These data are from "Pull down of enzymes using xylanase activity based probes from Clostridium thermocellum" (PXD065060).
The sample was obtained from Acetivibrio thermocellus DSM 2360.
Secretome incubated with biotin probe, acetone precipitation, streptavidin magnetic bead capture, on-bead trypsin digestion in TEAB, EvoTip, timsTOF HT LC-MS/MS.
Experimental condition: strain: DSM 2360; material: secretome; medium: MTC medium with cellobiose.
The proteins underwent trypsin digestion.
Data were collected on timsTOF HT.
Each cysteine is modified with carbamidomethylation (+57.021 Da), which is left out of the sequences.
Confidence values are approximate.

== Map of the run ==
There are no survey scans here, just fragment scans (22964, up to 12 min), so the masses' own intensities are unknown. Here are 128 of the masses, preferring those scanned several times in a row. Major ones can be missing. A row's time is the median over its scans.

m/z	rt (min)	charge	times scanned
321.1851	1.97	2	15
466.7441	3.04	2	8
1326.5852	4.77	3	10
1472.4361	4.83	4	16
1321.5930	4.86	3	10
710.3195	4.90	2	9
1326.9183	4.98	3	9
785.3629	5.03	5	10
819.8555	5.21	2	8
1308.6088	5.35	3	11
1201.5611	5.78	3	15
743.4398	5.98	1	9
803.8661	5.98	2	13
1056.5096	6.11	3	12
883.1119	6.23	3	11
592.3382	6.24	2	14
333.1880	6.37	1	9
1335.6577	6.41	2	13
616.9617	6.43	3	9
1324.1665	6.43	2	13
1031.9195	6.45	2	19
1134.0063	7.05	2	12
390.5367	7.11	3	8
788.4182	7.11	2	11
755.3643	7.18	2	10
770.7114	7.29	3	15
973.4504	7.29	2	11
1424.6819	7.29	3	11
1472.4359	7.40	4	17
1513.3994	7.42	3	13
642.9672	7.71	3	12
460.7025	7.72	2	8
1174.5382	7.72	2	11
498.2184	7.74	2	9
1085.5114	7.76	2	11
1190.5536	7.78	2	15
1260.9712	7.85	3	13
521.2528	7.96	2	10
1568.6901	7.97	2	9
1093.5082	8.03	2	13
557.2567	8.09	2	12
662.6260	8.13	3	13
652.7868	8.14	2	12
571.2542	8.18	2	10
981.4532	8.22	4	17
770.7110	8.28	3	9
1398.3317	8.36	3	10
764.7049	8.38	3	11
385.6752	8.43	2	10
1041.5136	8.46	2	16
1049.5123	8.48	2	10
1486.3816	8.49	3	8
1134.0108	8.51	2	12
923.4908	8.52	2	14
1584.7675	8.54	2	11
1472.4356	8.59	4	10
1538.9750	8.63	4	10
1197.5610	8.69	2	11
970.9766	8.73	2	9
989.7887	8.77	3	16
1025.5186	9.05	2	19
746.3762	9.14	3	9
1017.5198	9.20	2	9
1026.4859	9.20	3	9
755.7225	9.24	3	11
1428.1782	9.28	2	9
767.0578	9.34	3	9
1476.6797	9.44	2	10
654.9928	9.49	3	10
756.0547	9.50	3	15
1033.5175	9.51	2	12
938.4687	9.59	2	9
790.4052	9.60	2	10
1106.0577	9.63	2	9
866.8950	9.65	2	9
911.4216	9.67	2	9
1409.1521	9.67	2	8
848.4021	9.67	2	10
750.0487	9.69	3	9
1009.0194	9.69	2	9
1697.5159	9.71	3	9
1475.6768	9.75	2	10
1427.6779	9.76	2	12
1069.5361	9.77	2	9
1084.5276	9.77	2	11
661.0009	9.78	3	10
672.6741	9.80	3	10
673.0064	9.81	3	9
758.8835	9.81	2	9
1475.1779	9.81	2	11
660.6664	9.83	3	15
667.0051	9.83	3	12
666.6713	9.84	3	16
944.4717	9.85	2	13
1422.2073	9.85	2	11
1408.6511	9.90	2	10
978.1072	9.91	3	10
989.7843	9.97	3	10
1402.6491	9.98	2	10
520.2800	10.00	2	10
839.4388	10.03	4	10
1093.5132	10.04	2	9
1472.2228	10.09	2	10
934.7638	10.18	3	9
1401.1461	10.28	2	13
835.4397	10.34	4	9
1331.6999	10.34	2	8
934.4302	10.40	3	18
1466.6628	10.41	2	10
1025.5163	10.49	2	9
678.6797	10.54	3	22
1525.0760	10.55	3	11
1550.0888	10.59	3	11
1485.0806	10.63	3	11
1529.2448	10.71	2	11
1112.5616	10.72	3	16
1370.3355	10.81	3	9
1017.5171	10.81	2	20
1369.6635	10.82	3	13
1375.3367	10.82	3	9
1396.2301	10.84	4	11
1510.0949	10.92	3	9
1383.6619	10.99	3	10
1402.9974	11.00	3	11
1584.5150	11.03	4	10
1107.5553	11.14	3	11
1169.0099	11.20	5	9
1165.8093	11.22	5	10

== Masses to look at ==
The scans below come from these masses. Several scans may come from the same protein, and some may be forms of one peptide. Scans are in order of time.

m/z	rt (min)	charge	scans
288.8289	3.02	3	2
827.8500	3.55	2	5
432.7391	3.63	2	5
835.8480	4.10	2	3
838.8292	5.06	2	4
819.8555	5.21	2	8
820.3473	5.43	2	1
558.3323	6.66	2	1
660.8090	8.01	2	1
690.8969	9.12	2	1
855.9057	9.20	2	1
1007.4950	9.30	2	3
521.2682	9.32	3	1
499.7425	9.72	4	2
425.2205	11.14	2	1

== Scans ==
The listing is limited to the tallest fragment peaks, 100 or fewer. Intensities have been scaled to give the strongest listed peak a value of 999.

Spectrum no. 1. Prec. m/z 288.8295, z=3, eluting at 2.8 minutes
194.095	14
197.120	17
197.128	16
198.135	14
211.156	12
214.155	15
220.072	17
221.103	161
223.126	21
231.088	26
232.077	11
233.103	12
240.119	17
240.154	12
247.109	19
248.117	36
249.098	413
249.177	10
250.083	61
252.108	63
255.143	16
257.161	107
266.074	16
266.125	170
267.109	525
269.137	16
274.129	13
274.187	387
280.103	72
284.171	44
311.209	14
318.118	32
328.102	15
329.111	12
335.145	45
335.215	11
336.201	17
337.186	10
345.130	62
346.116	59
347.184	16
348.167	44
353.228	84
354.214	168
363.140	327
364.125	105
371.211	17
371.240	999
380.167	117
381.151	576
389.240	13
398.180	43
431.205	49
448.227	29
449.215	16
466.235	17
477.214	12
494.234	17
Suggested sequence: EHNIPVR
Assignment confidence: 90%
From: Beta-xylanase (Cthe_1838, A3DGI0)
Annotated peaks:
- y2 +VR, 274.187
- y3 +P, 371.240
- b2 +EH, 267.109
- b3 +N, 381.151
- b4 +I, 494.234
- y2-17, 257.161
- y3-18, 353.228
- y3-17, 354.214
- b2-18, 249.098
- b3-18, 363.140
- b3-17, 364.125
- b4-17, 477.214
- int PV, 197.128
- int HN, 252.108

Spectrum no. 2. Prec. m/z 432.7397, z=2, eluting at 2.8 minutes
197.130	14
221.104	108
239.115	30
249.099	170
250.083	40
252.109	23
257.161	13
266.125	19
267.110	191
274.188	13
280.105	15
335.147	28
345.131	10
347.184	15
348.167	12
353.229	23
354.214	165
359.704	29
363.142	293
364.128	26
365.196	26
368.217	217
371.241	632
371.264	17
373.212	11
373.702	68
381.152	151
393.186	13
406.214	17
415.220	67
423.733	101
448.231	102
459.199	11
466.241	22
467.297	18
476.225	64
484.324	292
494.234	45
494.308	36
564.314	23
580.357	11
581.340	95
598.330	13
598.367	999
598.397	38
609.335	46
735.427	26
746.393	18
Same neutral mass as scan 1, in a different charge state and at about the same time. The peaks in common include scan 1's b2, b3, b4, y2 and y3.
Suggested sequence: EHNIPVR
Assignment confidence: 99%
From: Beta-xylanase (Cthe_1838, A3DGI0)
Annotated peaks:
- y2 +VR, 274.188
- y3 +P, 371.241
- y4 +I, 484.324
- y5 +N, 598.367
- y6 +H, 735.427
- y6^2+, 368.217
- b2 +EH, 267.110
- b3 +N, 381.152
- b4 +I, 494.234
- y2-17, 257.161
- y3-18, 353.229
- y3-17, 354.214
- y4-17, 467.297
- y5-17, 581.340
- y6-17^2+, 359.704
- b2-18, 249.099
- b3-18, 363.142
- b3-17, 364.128
- b4-18, 476.225
- a2, 239.115
- a4, 466.241
- precursor-18^2+, 423.733
- int PV, 197.130
- int HN, 252.109
- int HNI, 365.196

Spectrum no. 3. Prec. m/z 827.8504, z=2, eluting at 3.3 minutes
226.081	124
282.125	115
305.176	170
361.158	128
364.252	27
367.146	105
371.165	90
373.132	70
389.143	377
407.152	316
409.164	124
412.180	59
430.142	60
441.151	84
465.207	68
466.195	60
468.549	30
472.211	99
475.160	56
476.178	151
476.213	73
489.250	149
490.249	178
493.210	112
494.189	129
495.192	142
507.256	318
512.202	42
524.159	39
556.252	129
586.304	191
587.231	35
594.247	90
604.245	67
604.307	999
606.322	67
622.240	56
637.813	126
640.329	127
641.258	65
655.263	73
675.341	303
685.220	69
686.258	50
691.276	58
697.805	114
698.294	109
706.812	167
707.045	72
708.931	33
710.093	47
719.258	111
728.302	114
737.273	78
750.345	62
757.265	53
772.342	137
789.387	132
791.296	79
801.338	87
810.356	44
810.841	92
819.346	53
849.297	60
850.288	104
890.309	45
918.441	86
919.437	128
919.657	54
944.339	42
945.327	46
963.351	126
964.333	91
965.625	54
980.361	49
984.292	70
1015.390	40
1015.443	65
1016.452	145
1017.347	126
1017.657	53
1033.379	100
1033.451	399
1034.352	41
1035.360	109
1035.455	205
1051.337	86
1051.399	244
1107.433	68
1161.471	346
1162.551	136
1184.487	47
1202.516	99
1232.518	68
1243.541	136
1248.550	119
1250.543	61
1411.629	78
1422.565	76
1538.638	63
Suggested sequence: ENYSQDENAPW(ox)ASK
Assignment confidence: 75%
From: Beta-xylanase (Cthe_1838, A3DGI0), if the peptide is right
Annotated peaks:
- y3 +ASK, 305.176
- y4 +W(ox), 507.256
- y5 +P, 604.307
- y6 +A, 675.341
- y7 +N, 789.387
- y8 +E, 918.441
- y9 +D, 1033.451
- y11 +SQ, 1248.550
- y12 +Y, 1411.629
- b3 +ENY, 407.152
- b4 +S, 494.189
- b5 +Q, 622.240
- b6 +D, 737.273
- b8 +EN, 980.361
- b9 +A, 1051.399
- y4-18, 489.250
- y5-18, 586.304
- y9-18, 1015.443
- y9-17, 1016.452
- y12-17^2+, 697.805
- b2-18, 226.081
- b3-18, 389.143
- b4-18, 476.178
- b5-18, 604.245
- b6-18, 719.258
- b7-17, 849.297
- b8-17, 963.351
- b9-18, 1033.379
- b9-17, 1034.352
- a4, 466.195
- a5, 594.247
- precursor-17^2+, 819.346
- int QDE, 373.132
- int ENAP, 412.180

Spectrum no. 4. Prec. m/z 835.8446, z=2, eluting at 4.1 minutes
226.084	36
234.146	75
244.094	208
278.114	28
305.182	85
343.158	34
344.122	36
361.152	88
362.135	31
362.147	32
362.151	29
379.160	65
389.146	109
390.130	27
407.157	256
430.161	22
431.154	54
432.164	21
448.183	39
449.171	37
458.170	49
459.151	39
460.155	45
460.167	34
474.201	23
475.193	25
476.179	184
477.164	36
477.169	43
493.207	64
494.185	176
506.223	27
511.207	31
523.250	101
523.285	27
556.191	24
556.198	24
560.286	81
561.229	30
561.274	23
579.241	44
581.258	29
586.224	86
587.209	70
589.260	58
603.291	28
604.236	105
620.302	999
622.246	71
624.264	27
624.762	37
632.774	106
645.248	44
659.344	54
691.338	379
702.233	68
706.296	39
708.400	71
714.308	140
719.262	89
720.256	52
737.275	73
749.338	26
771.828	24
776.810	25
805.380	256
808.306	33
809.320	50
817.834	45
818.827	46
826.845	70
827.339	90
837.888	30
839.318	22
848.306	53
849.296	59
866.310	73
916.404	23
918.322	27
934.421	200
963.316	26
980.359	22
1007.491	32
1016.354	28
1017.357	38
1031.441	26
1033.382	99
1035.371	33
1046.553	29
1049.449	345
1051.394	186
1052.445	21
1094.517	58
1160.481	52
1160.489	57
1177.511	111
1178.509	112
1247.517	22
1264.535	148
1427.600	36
Suggested sequence: ENYSQDENAPW(diox)ASK
Assignment confidence: 90%
From: Beta-xylanase (Cthe_1838, A3DGI0)
Annotated peaks:
- y2 +SK, 234.146
- y3 +A, 305.182
- y4 +W(diox), 523.250
- y5 +P, 620.302
- y6 +A, 691.338
- y7 +N, 805.380
- y8 +E, 934.421
- y9 +D, 1049.449
- y10 +Q, 1177.511
- y10^2+, 589.260
- y11 +S, 1264.535
- y11^2+, 632.774
- y12 +Y, 1427.600
- y12^2+, 714.308
- b2 +EN, 244.094
- b3 +Y, 407.157
- b4 +S, 494.185
- b5 +Q, 622.246
- b6 +D, 737.275
- b7 +E, 866.310
- b8 +N, 980.359
- b9 +A, 1051.394
- y4-17, 506.223
- y8-18, 916.404
- y9-18, 1031.441
- y10-17, 1160.489
- y11-17, 1247.517
- y11-17^2+, 624.264
- b2-18, 226.084
- b3-18, 389.146
- b3-17, 390.130
- b4-18, 476.179
- b4-17, 477.164
- b5-18, 604.236
- b6-18, 719.262
- b6-17, 720.256
- b7-18, 848.306
- b7-17, 849.296
- b8-17, 963.316
- b9-18, 1033.382
- a3, 379.160
- precursor-18^2+, 826.845
- precursor-17^2+, 827.339
- int NY, 278.114
- int SQDE, 460.167
- int PW(diox)AS, 474.201
- int NYSQ, 493.207
- y11-17^2+ iso1, 624.762
- y10 iso1, 1178.509

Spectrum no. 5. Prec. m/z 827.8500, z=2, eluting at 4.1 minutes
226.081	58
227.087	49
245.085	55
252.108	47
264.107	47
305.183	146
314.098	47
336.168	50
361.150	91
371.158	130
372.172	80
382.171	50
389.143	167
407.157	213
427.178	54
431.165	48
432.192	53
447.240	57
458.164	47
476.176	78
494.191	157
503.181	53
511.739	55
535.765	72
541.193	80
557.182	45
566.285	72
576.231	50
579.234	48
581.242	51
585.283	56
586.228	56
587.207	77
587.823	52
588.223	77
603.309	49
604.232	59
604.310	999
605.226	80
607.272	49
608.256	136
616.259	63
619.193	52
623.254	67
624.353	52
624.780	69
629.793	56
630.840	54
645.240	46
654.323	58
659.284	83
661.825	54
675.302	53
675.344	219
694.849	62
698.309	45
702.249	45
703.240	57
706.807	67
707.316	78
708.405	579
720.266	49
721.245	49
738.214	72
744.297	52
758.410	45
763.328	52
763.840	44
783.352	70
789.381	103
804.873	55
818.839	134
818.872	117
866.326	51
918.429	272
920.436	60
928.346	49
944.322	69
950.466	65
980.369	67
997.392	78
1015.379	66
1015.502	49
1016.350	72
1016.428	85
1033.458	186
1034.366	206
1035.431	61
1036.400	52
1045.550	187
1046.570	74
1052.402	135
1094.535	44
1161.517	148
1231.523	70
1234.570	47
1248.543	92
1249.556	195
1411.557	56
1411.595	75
Against scan 4, the neutral mass is about 15.99 Da lighter. The peaks in common include that scan's b3, b4, b7, b8 and y3. Moved by the same mass: scan 4's y5 to 604.310, y6 to 675.344, y7 to 789.381, y8 to 918.429, y9 to 1033.458.
Suggested sequence: ENYSQDENAPW(ox)ASK
Assignment confidence: 65%
Also possible: ENYSQDENAP(ox)WASK 10%
Same sequence; the site is what is uncertain.
From: Beta-xylanase (Cthe_1838, A3DGI0), if the peptide is right
Annotated peaks (best match):
- y3 +ASK, 305.183
- y5 +PW(ox), 604.310
- y6 +A, 675.344
- y7 +N, 789.381
- y8 +E, 918.429
- y9 +D, 1033.458
- y10 +Q, 1161.517
- y11 +S, 1248.543
- y11^2+, 624.780
- y12 +Y, 1411.595
- y13^2+ +N, 763.328
- b3 +ENY, 407.157
- b4 +S, 494.191
- b7 +QDE, 866.326
- b8 +N, 980.369
- y9-17, 1016.428
- y11-17, 1231.523
- y11-17^2+, 616.259
- b2-18, 226.081
- b3-18, 389.143
- b4-18, 476.176
- b5-18, 604.232
- b5-17, 605.226
- b9-17, 1034.366
- precursor-18^2+, 818.839
- int W(ox)AS, 361.150

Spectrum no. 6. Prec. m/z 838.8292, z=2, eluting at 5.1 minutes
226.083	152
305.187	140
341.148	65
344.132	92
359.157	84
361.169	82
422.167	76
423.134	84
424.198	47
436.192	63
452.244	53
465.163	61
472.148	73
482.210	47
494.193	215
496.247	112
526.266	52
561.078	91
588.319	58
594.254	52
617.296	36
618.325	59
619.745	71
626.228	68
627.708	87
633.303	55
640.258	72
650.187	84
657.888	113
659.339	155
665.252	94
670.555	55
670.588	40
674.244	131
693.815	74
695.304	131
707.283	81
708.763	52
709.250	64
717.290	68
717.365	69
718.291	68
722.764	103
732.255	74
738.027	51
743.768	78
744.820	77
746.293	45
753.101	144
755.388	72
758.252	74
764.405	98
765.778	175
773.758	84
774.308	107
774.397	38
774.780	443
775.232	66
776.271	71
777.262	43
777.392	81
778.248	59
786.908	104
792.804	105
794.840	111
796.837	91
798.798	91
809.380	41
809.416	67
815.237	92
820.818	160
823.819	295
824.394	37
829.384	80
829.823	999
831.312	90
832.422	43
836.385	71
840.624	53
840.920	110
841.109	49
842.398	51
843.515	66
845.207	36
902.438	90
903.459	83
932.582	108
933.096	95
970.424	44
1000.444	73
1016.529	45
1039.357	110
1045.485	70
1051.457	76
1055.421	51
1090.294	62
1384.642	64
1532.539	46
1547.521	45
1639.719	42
Relative to scan 4, the neutral mass is about 5.97 Da heavier. Recurring here: scan 4's b4 and y3. Moved by the same mass, divided by the ion's charge: that scan's y9 to 1055.421, y12^2+ to 717.290.
Suggested sequence: ENYSQDENAPWASK with a calcium ion in place of two protons (+37.947 Da) (unlocalised)
Assignment confidence: 90%
From: Beta-xylanase (Cthe_1838, A3DGI0)
Annotated peaks:
- y3 +ASK, 305.187
- y5 +PW, 588.319
- y6 +A, 659.339
- y8 +EN, 902.438
- y9 +D(ca), 1055.421
- y12^2+ +YSQ, 717.290
- y13^2+ +N, 774.308
- b4, 494.193
- b6 +QD(ca), 775.232
- y7-18, 755.388
- y12-17^2+, 708.763
- b2-18, 226.083
- precursor-18^2+, 829.823

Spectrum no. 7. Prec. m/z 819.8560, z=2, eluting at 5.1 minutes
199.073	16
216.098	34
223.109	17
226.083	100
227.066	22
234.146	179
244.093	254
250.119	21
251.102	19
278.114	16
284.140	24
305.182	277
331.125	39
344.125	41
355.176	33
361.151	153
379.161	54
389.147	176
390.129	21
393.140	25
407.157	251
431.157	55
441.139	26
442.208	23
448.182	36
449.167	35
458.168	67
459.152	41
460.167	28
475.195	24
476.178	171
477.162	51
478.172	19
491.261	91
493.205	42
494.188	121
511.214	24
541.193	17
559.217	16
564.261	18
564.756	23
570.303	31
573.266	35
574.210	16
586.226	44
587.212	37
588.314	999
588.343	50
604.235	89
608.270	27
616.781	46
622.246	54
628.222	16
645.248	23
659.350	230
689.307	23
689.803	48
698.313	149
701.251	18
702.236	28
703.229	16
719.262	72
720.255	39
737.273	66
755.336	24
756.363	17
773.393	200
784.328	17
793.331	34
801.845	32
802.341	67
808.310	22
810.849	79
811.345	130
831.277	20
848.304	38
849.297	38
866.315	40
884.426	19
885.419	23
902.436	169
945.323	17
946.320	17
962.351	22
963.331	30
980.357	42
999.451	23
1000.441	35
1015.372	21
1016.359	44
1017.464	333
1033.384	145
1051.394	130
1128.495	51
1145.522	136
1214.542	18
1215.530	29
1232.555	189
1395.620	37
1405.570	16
Against scan 4, the neutral mass is about 31.98 Da lighter. Recurring here: scan 4's b4, b5, b6, b7, b8, b9, y2 and y3. Moved by the same mass: scan 4's y4 to 491.261, y5 to 588.314, y6 to 659.350, y7 to 773.393, y8 to 902.436.
Suggested sequence: ENYSQDENAPWASK
Assignment confidence: 99%
From: Beta-xylanase (Cthe_1838, A3DGI0)
Annotated peaks:
- y2 +SK, 234.146
- y3 +A, 305.182
- y4 +W, 491.261
- y5 +P, 588.314
- y6 +A, 659.350
- y7 +N, 773.393
- y8 +E, 902.436
- y9 +D, 1017.464
- y10 +Q, 1145.522
- y10^2+, 573.266
- y11 +S, 1232.555
- y11^2+, 616.781
- y12 +Y, 1395.620
- y12^2+, 698.313
- y13^2+ +N, 755.336
- b2 +EN, 244.093
- b3 +Y, 407.157
- b4 +S, 494.188
- b5 +Q, 622.246
- b6 +D, 737.273
- b7 +E, 866.315
- b8 +N, 980.357
- b9 +A, 1051.394
- b12 +PWA, 1405.570
- y5-18, 570.303
- y7-17, 756.363
- y8-18, 884.426
- y8-17, 885.419
- y9-18, 999.451
- y9-17, 1000.441
- y10-17, 1128.495
- y10-18^2+, 564.261
- y10-17^2+, 564.756
- y11-18, 1214.542
- y11-17, 1215.530
- y11-17^2+, 608.270
- y12-18^2+, 689.307
- y12-17^2+, 689.803
- b2-18, 226.083
- b2-17, 227.066
- b3-18, 389.147
- b3-17, 390.129
- b4-18, 476.178
- b4-17, 477.162
- b5-18, 604.235
- b6-18, 719.262
- b7-18, 848.304
- b7-17, 849.297
- b8-18, 962.351
- b8-17, 963.331
- b9-18, 1033.384
- a2, 216.098
- a3, 379.161
- precursor-18^2+, 810.849
- precursor-17^2+, 811.345
- int YS-28, 223.109
- int NY-28, 250.119
- int YS, 251.102
- int NY, 278.114
- int PW, 284.140
- int SQD, 331.125
- int APW, 355.176
- int PWAS, 442.208
- int SQDE, 460.167
- int NYSQ, 493.205

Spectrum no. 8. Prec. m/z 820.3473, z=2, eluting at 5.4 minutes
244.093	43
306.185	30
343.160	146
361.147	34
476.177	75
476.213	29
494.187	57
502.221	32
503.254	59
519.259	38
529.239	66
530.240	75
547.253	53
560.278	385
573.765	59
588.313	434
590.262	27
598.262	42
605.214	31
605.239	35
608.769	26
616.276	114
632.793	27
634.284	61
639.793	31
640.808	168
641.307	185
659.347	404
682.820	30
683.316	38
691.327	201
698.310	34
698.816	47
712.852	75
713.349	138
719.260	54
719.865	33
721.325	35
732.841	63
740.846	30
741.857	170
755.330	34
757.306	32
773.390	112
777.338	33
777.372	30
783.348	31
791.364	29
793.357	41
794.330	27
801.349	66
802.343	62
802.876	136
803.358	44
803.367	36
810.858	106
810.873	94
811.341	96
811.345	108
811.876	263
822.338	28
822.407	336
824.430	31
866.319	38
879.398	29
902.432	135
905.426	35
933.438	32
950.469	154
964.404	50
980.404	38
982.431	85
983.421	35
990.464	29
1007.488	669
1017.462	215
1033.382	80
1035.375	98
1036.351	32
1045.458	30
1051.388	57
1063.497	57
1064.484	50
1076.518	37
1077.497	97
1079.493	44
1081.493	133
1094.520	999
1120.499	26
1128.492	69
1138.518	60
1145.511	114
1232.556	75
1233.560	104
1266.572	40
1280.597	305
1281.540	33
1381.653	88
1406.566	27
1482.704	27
Suggested sequence: ENYSQDENAPWASK with an M+1 precursor
Assignment confidence: 90%
From: Beta-xylanase (Cthe_1838, A3DGI0)
Annotated peaks:
- y5, 588.313
- y6 +A, 659.347
- y7 +N, 773.390
- y8 +E, 902.432
- y9 +D, 1017.462
- y10 +Q, 1145.511
- y11 +S, 1232.556
- y12^2+ +Y, 698.310
- y13^2+ +N, 755.330
- b2 +EN, 244.093
- b4 +YS, 494.187
- b7 +QDE, 866.319
- b9 +NA, 1051.388
- y10-17, 1128.492
- b4-18, 476.177
- b5-17, 605.214
- b6-18, 719.260
- b9-18, 1033.382
- precursor-18^2+, 810.858
- precursor-17^2+, 811.341
- y12^2+ iso1, 698.816
- y11 iso1, 1233.560

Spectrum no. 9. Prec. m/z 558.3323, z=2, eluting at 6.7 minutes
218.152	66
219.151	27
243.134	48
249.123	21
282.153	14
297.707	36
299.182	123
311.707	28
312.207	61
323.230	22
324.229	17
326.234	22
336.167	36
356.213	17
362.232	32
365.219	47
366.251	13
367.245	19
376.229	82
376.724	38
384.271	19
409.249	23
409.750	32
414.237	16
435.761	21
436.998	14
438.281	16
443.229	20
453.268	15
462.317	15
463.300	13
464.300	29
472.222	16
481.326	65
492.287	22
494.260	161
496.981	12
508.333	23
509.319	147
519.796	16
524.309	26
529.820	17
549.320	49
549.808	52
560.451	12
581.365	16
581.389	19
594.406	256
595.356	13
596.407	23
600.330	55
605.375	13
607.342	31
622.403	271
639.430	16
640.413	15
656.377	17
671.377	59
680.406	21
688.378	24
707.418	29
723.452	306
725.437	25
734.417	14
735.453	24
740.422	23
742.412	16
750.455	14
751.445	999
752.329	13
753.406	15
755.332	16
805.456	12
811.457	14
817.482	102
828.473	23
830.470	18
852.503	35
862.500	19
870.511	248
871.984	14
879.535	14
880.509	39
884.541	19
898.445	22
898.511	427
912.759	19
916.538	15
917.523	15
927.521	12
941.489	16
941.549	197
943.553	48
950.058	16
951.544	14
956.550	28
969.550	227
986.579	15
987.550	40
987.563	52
Suggested sequence: AARPLLEFAK
Assignment confidence: 99%
From: Beta-xylanase (Cthe_1838, A3DGI0)
Annotated peaks:
- y2 +AK, 218.152
- y3 +F, 365.219
- y4 +E, 494.260
- y5 +L, 607.342
- y7 +PL, 817.482
- y7^2+, 409.249
- b3 +AAR, 299.182
- b5 +PL, 509.319
- b6 +L, 622.403
- b6^2+, 311.707
- b7 +E, 751.445
- b7^2+, 376.229
- b8 +F, 898.511
- b9 +A, 969.550
- y8-17, 956.550
- b3-17, 282.153
- b5-17, 492.287
- b6-17, 605.375
- b7-17, 734.417
- b8-18, 880.509
- b9-18, 951.544
- a5, 481.326
- a6, 594.406
- a7, 723.452
- a9, 941.549
- precursor-18^2+, 549.320
- int LE, 243.134
- int PLL, 324.229
- int RPL, 367.245
- int ARPL, 438.281
- int PLLE, 453.268
- int PLLEFA, 671.377

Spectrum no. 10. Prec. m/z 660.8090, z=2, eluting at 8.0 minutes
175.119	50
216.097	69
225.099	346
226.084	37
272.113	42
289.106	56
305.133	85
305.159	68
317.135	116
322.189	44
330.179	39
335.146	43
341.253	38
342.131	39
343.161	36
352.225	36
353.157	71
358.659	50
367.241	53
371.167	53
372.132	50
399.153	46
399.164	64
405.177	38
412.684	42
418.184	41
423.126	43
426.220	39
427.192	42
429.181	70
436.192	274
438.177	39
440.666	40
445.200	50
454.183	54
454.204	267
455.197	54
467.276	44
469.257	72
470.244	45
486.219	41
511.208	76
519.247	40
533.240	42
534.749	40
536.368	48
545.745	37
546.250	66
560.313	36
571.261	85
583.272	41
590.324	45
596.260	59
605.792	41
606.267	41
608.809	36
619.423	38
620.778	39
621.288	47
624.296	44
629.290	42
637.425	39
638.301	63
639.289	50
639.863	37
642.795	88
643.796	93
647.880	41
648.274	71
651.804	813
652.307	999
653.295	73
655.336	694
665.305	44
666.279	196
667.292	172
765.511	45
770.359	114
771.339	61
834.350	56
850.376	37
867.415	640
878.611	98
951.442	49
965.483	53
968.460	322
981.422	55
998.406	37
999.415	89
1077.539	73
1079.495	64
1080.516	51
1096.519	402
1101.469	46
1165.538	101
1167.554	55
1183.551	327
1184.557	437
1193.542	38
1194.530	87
Suggested sequence: HSQTPDWFFR
Assignment confidence: 99%
From: Beta-xylanase (Cthe_1838, A3DGI0)
Annotated peaks:
- y1 +R, 175.119
- y2 +F, 322.189
- y3 +F, 469.257
- y4 +W, 655.336
- y5 +D, 770.359
- y6 +P, 867.415
- y7 +T, 968.460
- y8 +Q, 1096.519
- y9 +S, 1183.551
- b2 +HS, 225.099
- b3 +Q, 353.157
- b4 +T, 454.204
- b6 +PD, 666.279
- y2-17, 305.159
- y4-17, 638.301
- y6-17, 850.376
- y7-17, 951.442
- y8-17, 1079.495
- y9-18, 1165.538
- y9-18^2+, 583.272
- b3-18, 335.146
- b4-18, 436.192
- b5-18, 533.240
- b6-18, 648.274
- b7-18, 834.350
- b8-18, 981.422
- precursor-18^2+, 651.804
- int SQ, 216.097
- int PDW, 399.164
- precursor-18^2+ iso1, 652.307
- y9 iso1, 1184.557

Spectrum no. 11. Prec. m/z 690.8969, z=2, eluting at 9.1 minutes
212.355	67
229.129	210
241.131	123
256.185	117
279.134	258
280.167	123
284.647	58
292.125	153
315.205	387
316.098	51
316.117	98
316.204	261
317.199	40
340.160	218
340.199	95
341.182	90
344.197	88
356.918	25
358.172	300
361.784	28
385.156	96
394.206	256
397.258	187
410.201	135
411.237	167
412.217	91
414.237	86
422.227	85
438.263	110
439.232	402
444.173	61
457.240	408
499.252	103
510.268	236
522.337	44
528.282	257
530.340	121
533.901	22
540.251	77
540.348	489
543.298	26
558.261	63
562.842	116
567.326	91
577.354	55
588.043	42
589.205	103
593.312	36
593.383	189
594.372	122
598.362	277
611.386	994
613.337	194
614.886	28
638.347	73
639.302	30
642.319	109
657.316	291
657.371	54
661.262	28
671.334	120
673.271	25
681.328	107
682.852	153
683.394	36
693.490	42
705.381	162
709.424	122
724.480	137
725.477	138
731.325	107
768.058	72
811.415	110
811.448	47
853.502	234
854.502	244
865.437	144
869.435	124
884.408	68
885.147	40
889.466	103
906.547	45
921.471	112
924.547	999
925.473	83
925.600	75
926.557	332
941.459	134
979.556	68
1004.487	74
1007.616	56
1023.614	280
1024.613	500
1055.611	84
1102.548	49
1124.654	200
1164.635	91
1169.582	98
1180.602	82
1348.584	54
Suggested sequence: GGAATVAELAPKPAK
Assignment confidence: 99%
From: Beta-xylanase (Cthe_1838, A3DGI0)
Annotated peaks:
- y3 +PAK, 315.205
- y5 +PK, 540.348
- y6 +A, 611.386
- y7 +L, 724.480
- y8 +E, 853.502
- y9 +A, 924.547
- y10 +V, 1023.614
- y11 +T, 1124.654
- y11^2+, 562.842
- y12^2+ +A, 598.362
- b5, 358.172
- b6 +V, 457.240
- b7 +A, 528.282
- b8 +E, 657.316
- y6-17, 594.372
- y9-18, 906.547
- b5-18, 340.160
- b6-18, 439.232
- b7-18, 510.268
- b8-18, 639.302
- y8 iso1, 854.502

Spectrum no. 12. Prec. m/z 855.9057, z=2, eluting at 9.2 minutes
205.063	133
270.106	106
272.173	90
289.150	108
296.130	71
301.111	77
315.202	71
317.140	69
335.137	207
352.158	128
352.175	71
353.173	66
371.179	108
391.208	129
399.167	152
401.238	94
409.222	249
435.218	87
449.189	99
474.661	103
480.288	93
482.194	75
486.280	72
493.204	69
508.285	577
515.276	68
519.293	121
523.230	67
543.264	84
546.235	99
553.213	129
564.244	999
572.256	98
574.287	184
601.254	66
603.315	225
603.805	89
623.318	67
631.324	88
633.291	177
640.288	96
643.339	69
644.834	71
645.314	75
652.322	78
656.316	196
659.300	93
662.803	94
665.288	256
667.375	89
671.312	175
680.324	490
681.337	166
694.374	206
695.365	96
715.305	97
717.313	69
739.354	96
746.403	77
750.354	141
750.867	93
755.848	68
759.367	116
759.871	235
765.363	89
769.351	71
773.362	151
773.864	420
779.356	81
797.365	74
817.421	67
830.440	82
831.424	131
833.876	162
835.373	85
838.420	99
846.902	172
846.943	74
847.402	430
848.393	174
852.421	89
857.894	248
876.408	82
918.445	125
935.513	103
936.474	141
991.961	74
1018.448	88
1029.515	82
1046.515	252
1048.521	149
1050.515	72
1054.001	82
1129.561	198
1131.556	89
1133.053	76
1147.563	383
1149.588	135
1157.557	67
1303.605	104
Suggested sequence: GHTLVWHSQTPDWF
Assignment confidence: 99%
From: Beta-xylanase (Cthe_1838, A3DGI0)
Annotated peaks:
- y4, 564.244
- y5 +T, 665.288
- b3 +GHT, 296.130
- b4 +L, 409.222
- b5 +V, 508.285
- b6 +W, 694.374
- b7 +H, 831.424
- b8 +S, 918.445
- b9 +Q, 1046.515
- b10 +T, 1147.563
- b10^2+, 574.287
- b12^2+ +PD, 680.324
- b13^2+ +W, 773.362
- y3-18, 449.189
- y4-18, 546.235
- y12-17^2+, 750.354
- b4-18, 391.208
- b10-18, 1129.561
- b12-18^2+, 671.312
- a5, 480.288
- precursor-18^2+, 846.902
- precursor-17^2+, 847.402
- int PDW, 399.167

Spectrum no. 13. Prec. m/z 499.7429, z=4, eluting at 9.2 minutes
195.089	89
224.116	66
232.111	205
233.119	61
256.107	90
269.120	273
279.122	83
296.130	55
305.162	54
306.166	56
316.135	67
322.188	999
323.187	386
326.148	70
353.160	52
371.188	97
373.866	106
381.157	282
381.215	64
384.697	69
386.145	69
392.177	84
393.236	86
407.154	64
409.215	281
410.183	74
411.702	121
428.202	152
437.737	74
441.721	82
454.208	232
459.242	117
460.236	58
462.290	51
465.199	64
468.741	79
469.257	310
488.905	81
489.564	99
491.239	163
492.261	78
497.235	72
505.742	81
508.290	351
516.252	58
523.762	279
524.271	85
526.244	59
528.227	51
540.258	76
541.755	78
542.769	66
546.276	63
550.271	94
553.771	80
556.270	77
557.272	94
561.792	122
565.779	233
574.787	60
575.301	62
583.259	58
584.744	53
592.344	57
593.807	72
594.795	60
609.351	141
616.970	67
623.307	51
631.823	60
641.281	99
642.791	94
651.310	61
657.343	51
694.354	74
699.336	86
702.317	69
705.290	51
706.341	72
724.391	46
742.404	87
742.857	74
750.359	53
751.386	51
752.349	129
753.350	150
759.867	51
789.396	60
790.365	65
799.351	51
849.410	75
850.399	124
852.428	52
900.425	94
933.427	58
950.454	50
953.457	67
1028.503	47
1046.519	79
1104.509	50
Compared with scan 12, this peptide measures about 285.15 Da heavier. Shared peaks include that scan's b3, b4, b5 and b9. Shifted by that mass: scan 12's y5 to 950.454 (y7 here).
Suggested sequence: GHTLVWHSQTPD(-h2o)WFFR
Assignment confidence: 80%
Also possible: GHTLVWHSQT(-h2o)PDWFFR 5%
Same sequence; the site is what is uncertain.
From: Beta-xylanase (Cthe_1838, A3DGI0)
Annotated peaks (best match):
- y2 +FR, 322.188
- y3 +F, 469.257
- y5 +D(-h2o)W, 752.349
- y6 +P, 849.410
- y7 +T, 950.454
- b2 +GH, 195.089
- b3 +T, 296.130
- b4 +L, 409.215
- b5 +V, 508.290
- b6 +W, 694.354
- b9 +HSQ, 1046.519
- b9^2+, 523.762
- y2-17, 305.162
- y7-17, 933.427
- y10-18^2+, 642.791
- b9-18, 1028.503
- b10-17^2+, 565.779
- int HSQ, 353.160
- int PD(-h2o)W, 381.157
- int HSQT, 454.208
- int PD(-h2o)WF, 528.227

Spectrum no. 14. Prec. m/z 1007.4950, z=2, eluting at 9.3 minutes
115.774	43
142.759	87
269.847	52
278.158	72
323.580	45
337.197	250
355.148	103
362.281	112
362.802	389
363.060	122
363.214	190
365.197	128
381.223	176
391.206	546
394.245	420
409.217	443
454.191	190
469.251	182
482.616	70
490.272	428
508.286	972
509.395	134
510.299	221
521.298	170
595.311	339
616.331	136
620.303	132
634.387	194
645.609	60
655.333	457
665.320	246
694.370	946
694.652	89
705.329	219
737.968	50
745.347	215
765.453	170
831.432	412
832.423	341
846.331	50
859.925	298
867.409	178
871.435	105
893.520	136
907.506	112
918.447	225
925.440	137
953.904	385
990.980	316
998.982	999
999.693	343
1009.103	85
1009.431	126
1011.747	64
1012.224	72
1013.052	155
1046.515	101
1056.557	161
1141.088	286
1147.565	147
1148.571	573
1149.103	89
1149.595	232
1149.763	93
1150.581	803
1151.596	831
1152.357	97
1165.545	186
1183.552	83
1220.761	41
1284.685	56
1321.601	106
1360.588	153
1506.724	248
Relative to scan 12, this peptide measures about 303.18 Da heavier. Shared peaks include scan 12's b4, b5, b6, b7, b8, b9 and b10. Moved by the same mass: scan 12's y4 to 867.409 (y6 here).
Suggested sequence: GHTLVWHSQTPDWFFR
Assignment confidence: 75%
Also possible: HGTLVWHSQTPDWFFR 20%
The peaks leave doubt about the order of one residue pair.
From: Beta-xylanase (Cthe_1838, A3DGI0), if the peptide is right
Annotated peaks (best match):
- y3 +FFR, 469.251
- y4 +W, 655.333
- y6 +PD, 867.409
- y9 +SQT, 1183.552
- y13^2+, 859.925
- b4, 409.217
- b5 +V, 508.286
- b6 +W, 694.370
- b7 +H, 831.432
- b8 +S, 918.447
- b9 +Q, 1046.515
- b10 +T, 1147.565
- y9-18, 1165.545
- y11-17^2+, 745.347
- b4-18, 391.206
- b5-18, 490.272
- a4, 381.223
- precursor-17^2+, 998.982

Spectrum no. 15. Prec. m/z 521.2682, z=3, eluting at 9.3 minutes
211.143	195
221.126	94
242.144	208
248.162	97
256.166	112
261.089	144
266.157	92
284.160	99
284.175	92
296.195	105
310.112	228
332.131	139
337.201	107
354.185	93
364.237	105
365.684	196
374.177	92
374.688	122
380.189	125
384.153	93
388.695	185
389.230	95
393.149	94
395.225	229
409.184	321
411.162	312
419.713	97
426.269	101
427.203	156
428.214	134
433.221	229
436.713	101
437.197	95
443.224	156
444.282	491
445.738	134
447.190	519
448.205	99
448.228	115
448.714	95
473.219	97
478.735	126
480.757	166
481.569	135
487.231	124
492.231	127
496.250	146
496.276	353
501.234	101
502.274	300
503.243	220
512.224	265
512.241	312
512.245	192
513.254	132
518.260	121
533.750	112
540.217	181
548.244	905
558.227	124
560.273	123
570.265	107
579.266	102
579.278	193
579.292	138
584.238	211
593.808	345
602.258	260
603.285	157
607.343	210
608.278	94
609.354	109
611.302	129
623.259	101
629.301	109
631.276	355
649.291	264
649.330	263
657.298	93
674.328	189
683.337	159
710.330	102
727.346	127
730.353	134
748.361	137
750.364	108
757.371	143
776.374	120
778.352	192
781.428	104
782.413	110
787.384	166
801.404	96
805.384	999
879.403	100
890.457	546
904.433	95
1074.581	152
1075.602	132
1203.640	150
Suggested sequence: NLMEALAT(-h2o)EYPTVK
Assignment confidence: 20%
Also possible: NLMEALATE(-h2o)YPTVK 15%
Same sequence; the site is what is uncertain.
From: Beta-xylanase (Cthe_1838, A3DGI0), if the peptide is right
Annotated peaks (best match):
- y4, 444.282
- y5 +Y, 607.343
- y8 +AT(-h2o)E, 890.457
- y8^2+, 445.738
- y9^2+ +L, 502.274
- y10 +A, 1074.581
- y11 +E, 1203.640
- y4-18, 426.269
- y7-18, 801.404
- y11-17^2+, 593.808

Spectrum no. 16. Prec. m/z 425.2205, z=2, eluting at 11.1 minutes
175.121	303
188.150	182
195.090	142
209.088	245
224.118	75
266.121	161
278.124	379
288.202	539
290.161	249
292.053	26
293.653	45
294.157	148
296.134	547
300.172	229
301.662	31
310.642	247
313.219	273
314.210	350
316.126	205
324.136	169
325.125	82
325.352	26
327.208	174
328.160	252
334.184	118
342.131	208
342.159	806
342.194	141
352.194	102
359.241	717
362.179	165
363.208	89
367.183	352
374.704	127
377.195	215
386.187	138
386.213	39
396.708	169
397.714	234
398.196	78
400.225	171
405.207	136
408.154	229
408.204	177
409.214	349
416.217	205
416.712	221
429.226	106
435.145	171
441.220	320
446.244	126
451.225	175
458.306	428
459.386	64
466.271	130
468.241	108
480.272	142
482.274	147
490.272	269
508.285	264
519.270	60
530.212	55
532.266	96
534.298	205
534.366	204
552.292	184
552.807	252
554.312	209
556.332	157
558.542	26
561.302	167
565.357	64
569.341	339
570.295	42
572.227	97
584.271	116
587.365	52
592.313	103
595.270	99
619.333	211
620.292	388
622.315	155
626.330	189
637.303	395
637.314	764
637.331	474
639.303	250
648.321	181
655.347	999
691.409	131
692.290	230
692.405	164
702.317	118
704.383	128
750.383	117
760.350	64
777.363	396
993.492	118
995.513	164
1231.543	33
Against scan 12, the neutral mass is about 861.37 Da lighter. The peaks in common include that scan's b3, b4 and b5.
Suggested sequence: GHTLVWH
Assignment confidence: 95%
From: Beta-xylanase (Cthe_1838, A3DGI0)
Annotated peaks:
- y2 +WH, 342.159
- y3 +V, 441.220
- y4 +L, 554.312
- y5 +T, 655.347
- y6^2+ +H, 396.708
- b2 +GH, 195.090
- b3 +T, 296.134
- b4 +L, 409.214
- b5 +V, 508.285
- y5-18, 637.331
- b3-18, 278.124
- b5-18, 490.272
- precursor-18^2+, 416.217
- precursor-17^2+, 416.712
- int HTL-18, 334.184
- int HTL, 352.194

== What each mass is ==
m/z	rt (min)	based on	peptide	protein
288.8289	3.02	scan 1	EHNIPVR	Beta-xylanase (A3DGI0)
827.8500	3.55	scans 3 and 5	ENYSQDENAPW(ox)ASK (uncertain)	Beta-xylanase (A3DGI0), if the peptide is right
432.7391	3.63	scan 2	EHNIPVR	Beta-xylanase (A3DGI0)
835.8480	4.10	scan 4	ENYSQDENAPW(diox)ASK	Beta-xylanase (A3DGI0)
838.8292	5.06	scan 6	ENYSQDENAPWASK and a calcium ion in place of two protons (+37.947 Da), position not fixed by the fragments	Beta-xylanase (A3DGI0)
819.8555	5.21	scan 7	ENYSQDENAPWASK	Beta-xylanase (A3DGI0)
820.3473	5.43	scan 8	ENYSQDENAPWASK with an M+1 precursor	Beta-xylanase (A3DGI0)
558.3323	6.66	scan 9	AARPLLEFAK	Beta-xylanase (A3DGI0)
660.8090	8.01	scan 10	HSQTPDWFFR	Beta-xylanase (A3DGI0)
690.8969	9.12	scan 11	GGAATVAELAPKPAK	Beta-xylanase (A3DGI0)
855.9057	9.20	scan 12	GHTLVWHSQTPDWF	Beta-xylanase (A3DGI0)
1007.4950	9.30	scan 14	GHTLVWHSQTPDWFFR (uncertain)	Beta-xylanase (A3DGI0), if the peptide is right
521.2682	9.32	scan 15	NLMEALAT(-h2o)EYPTVK (only a guess)	Beta-xylanase (A3DGI0), if the peptide is right
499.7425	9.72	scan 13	GHTLVWHSQTPD(-h2o)WFFR (site uncertain)	Beta-xylanase (A3DGI0)
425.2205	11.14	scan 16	GHTLVWH	Beta-xylanase (A3DGI0)

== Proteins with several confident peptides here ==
- Scans 1, 2, 4, 6, 7, 8, 9, 10, 11, 12, 13 and 16: 8 peptides of Beta-xylanase (Cthe_1838, A3DGI0). These scans cover residues 210-224 and 271-317 of its 619 residues. Scans 3, 5, 14 and 15 may belong here too.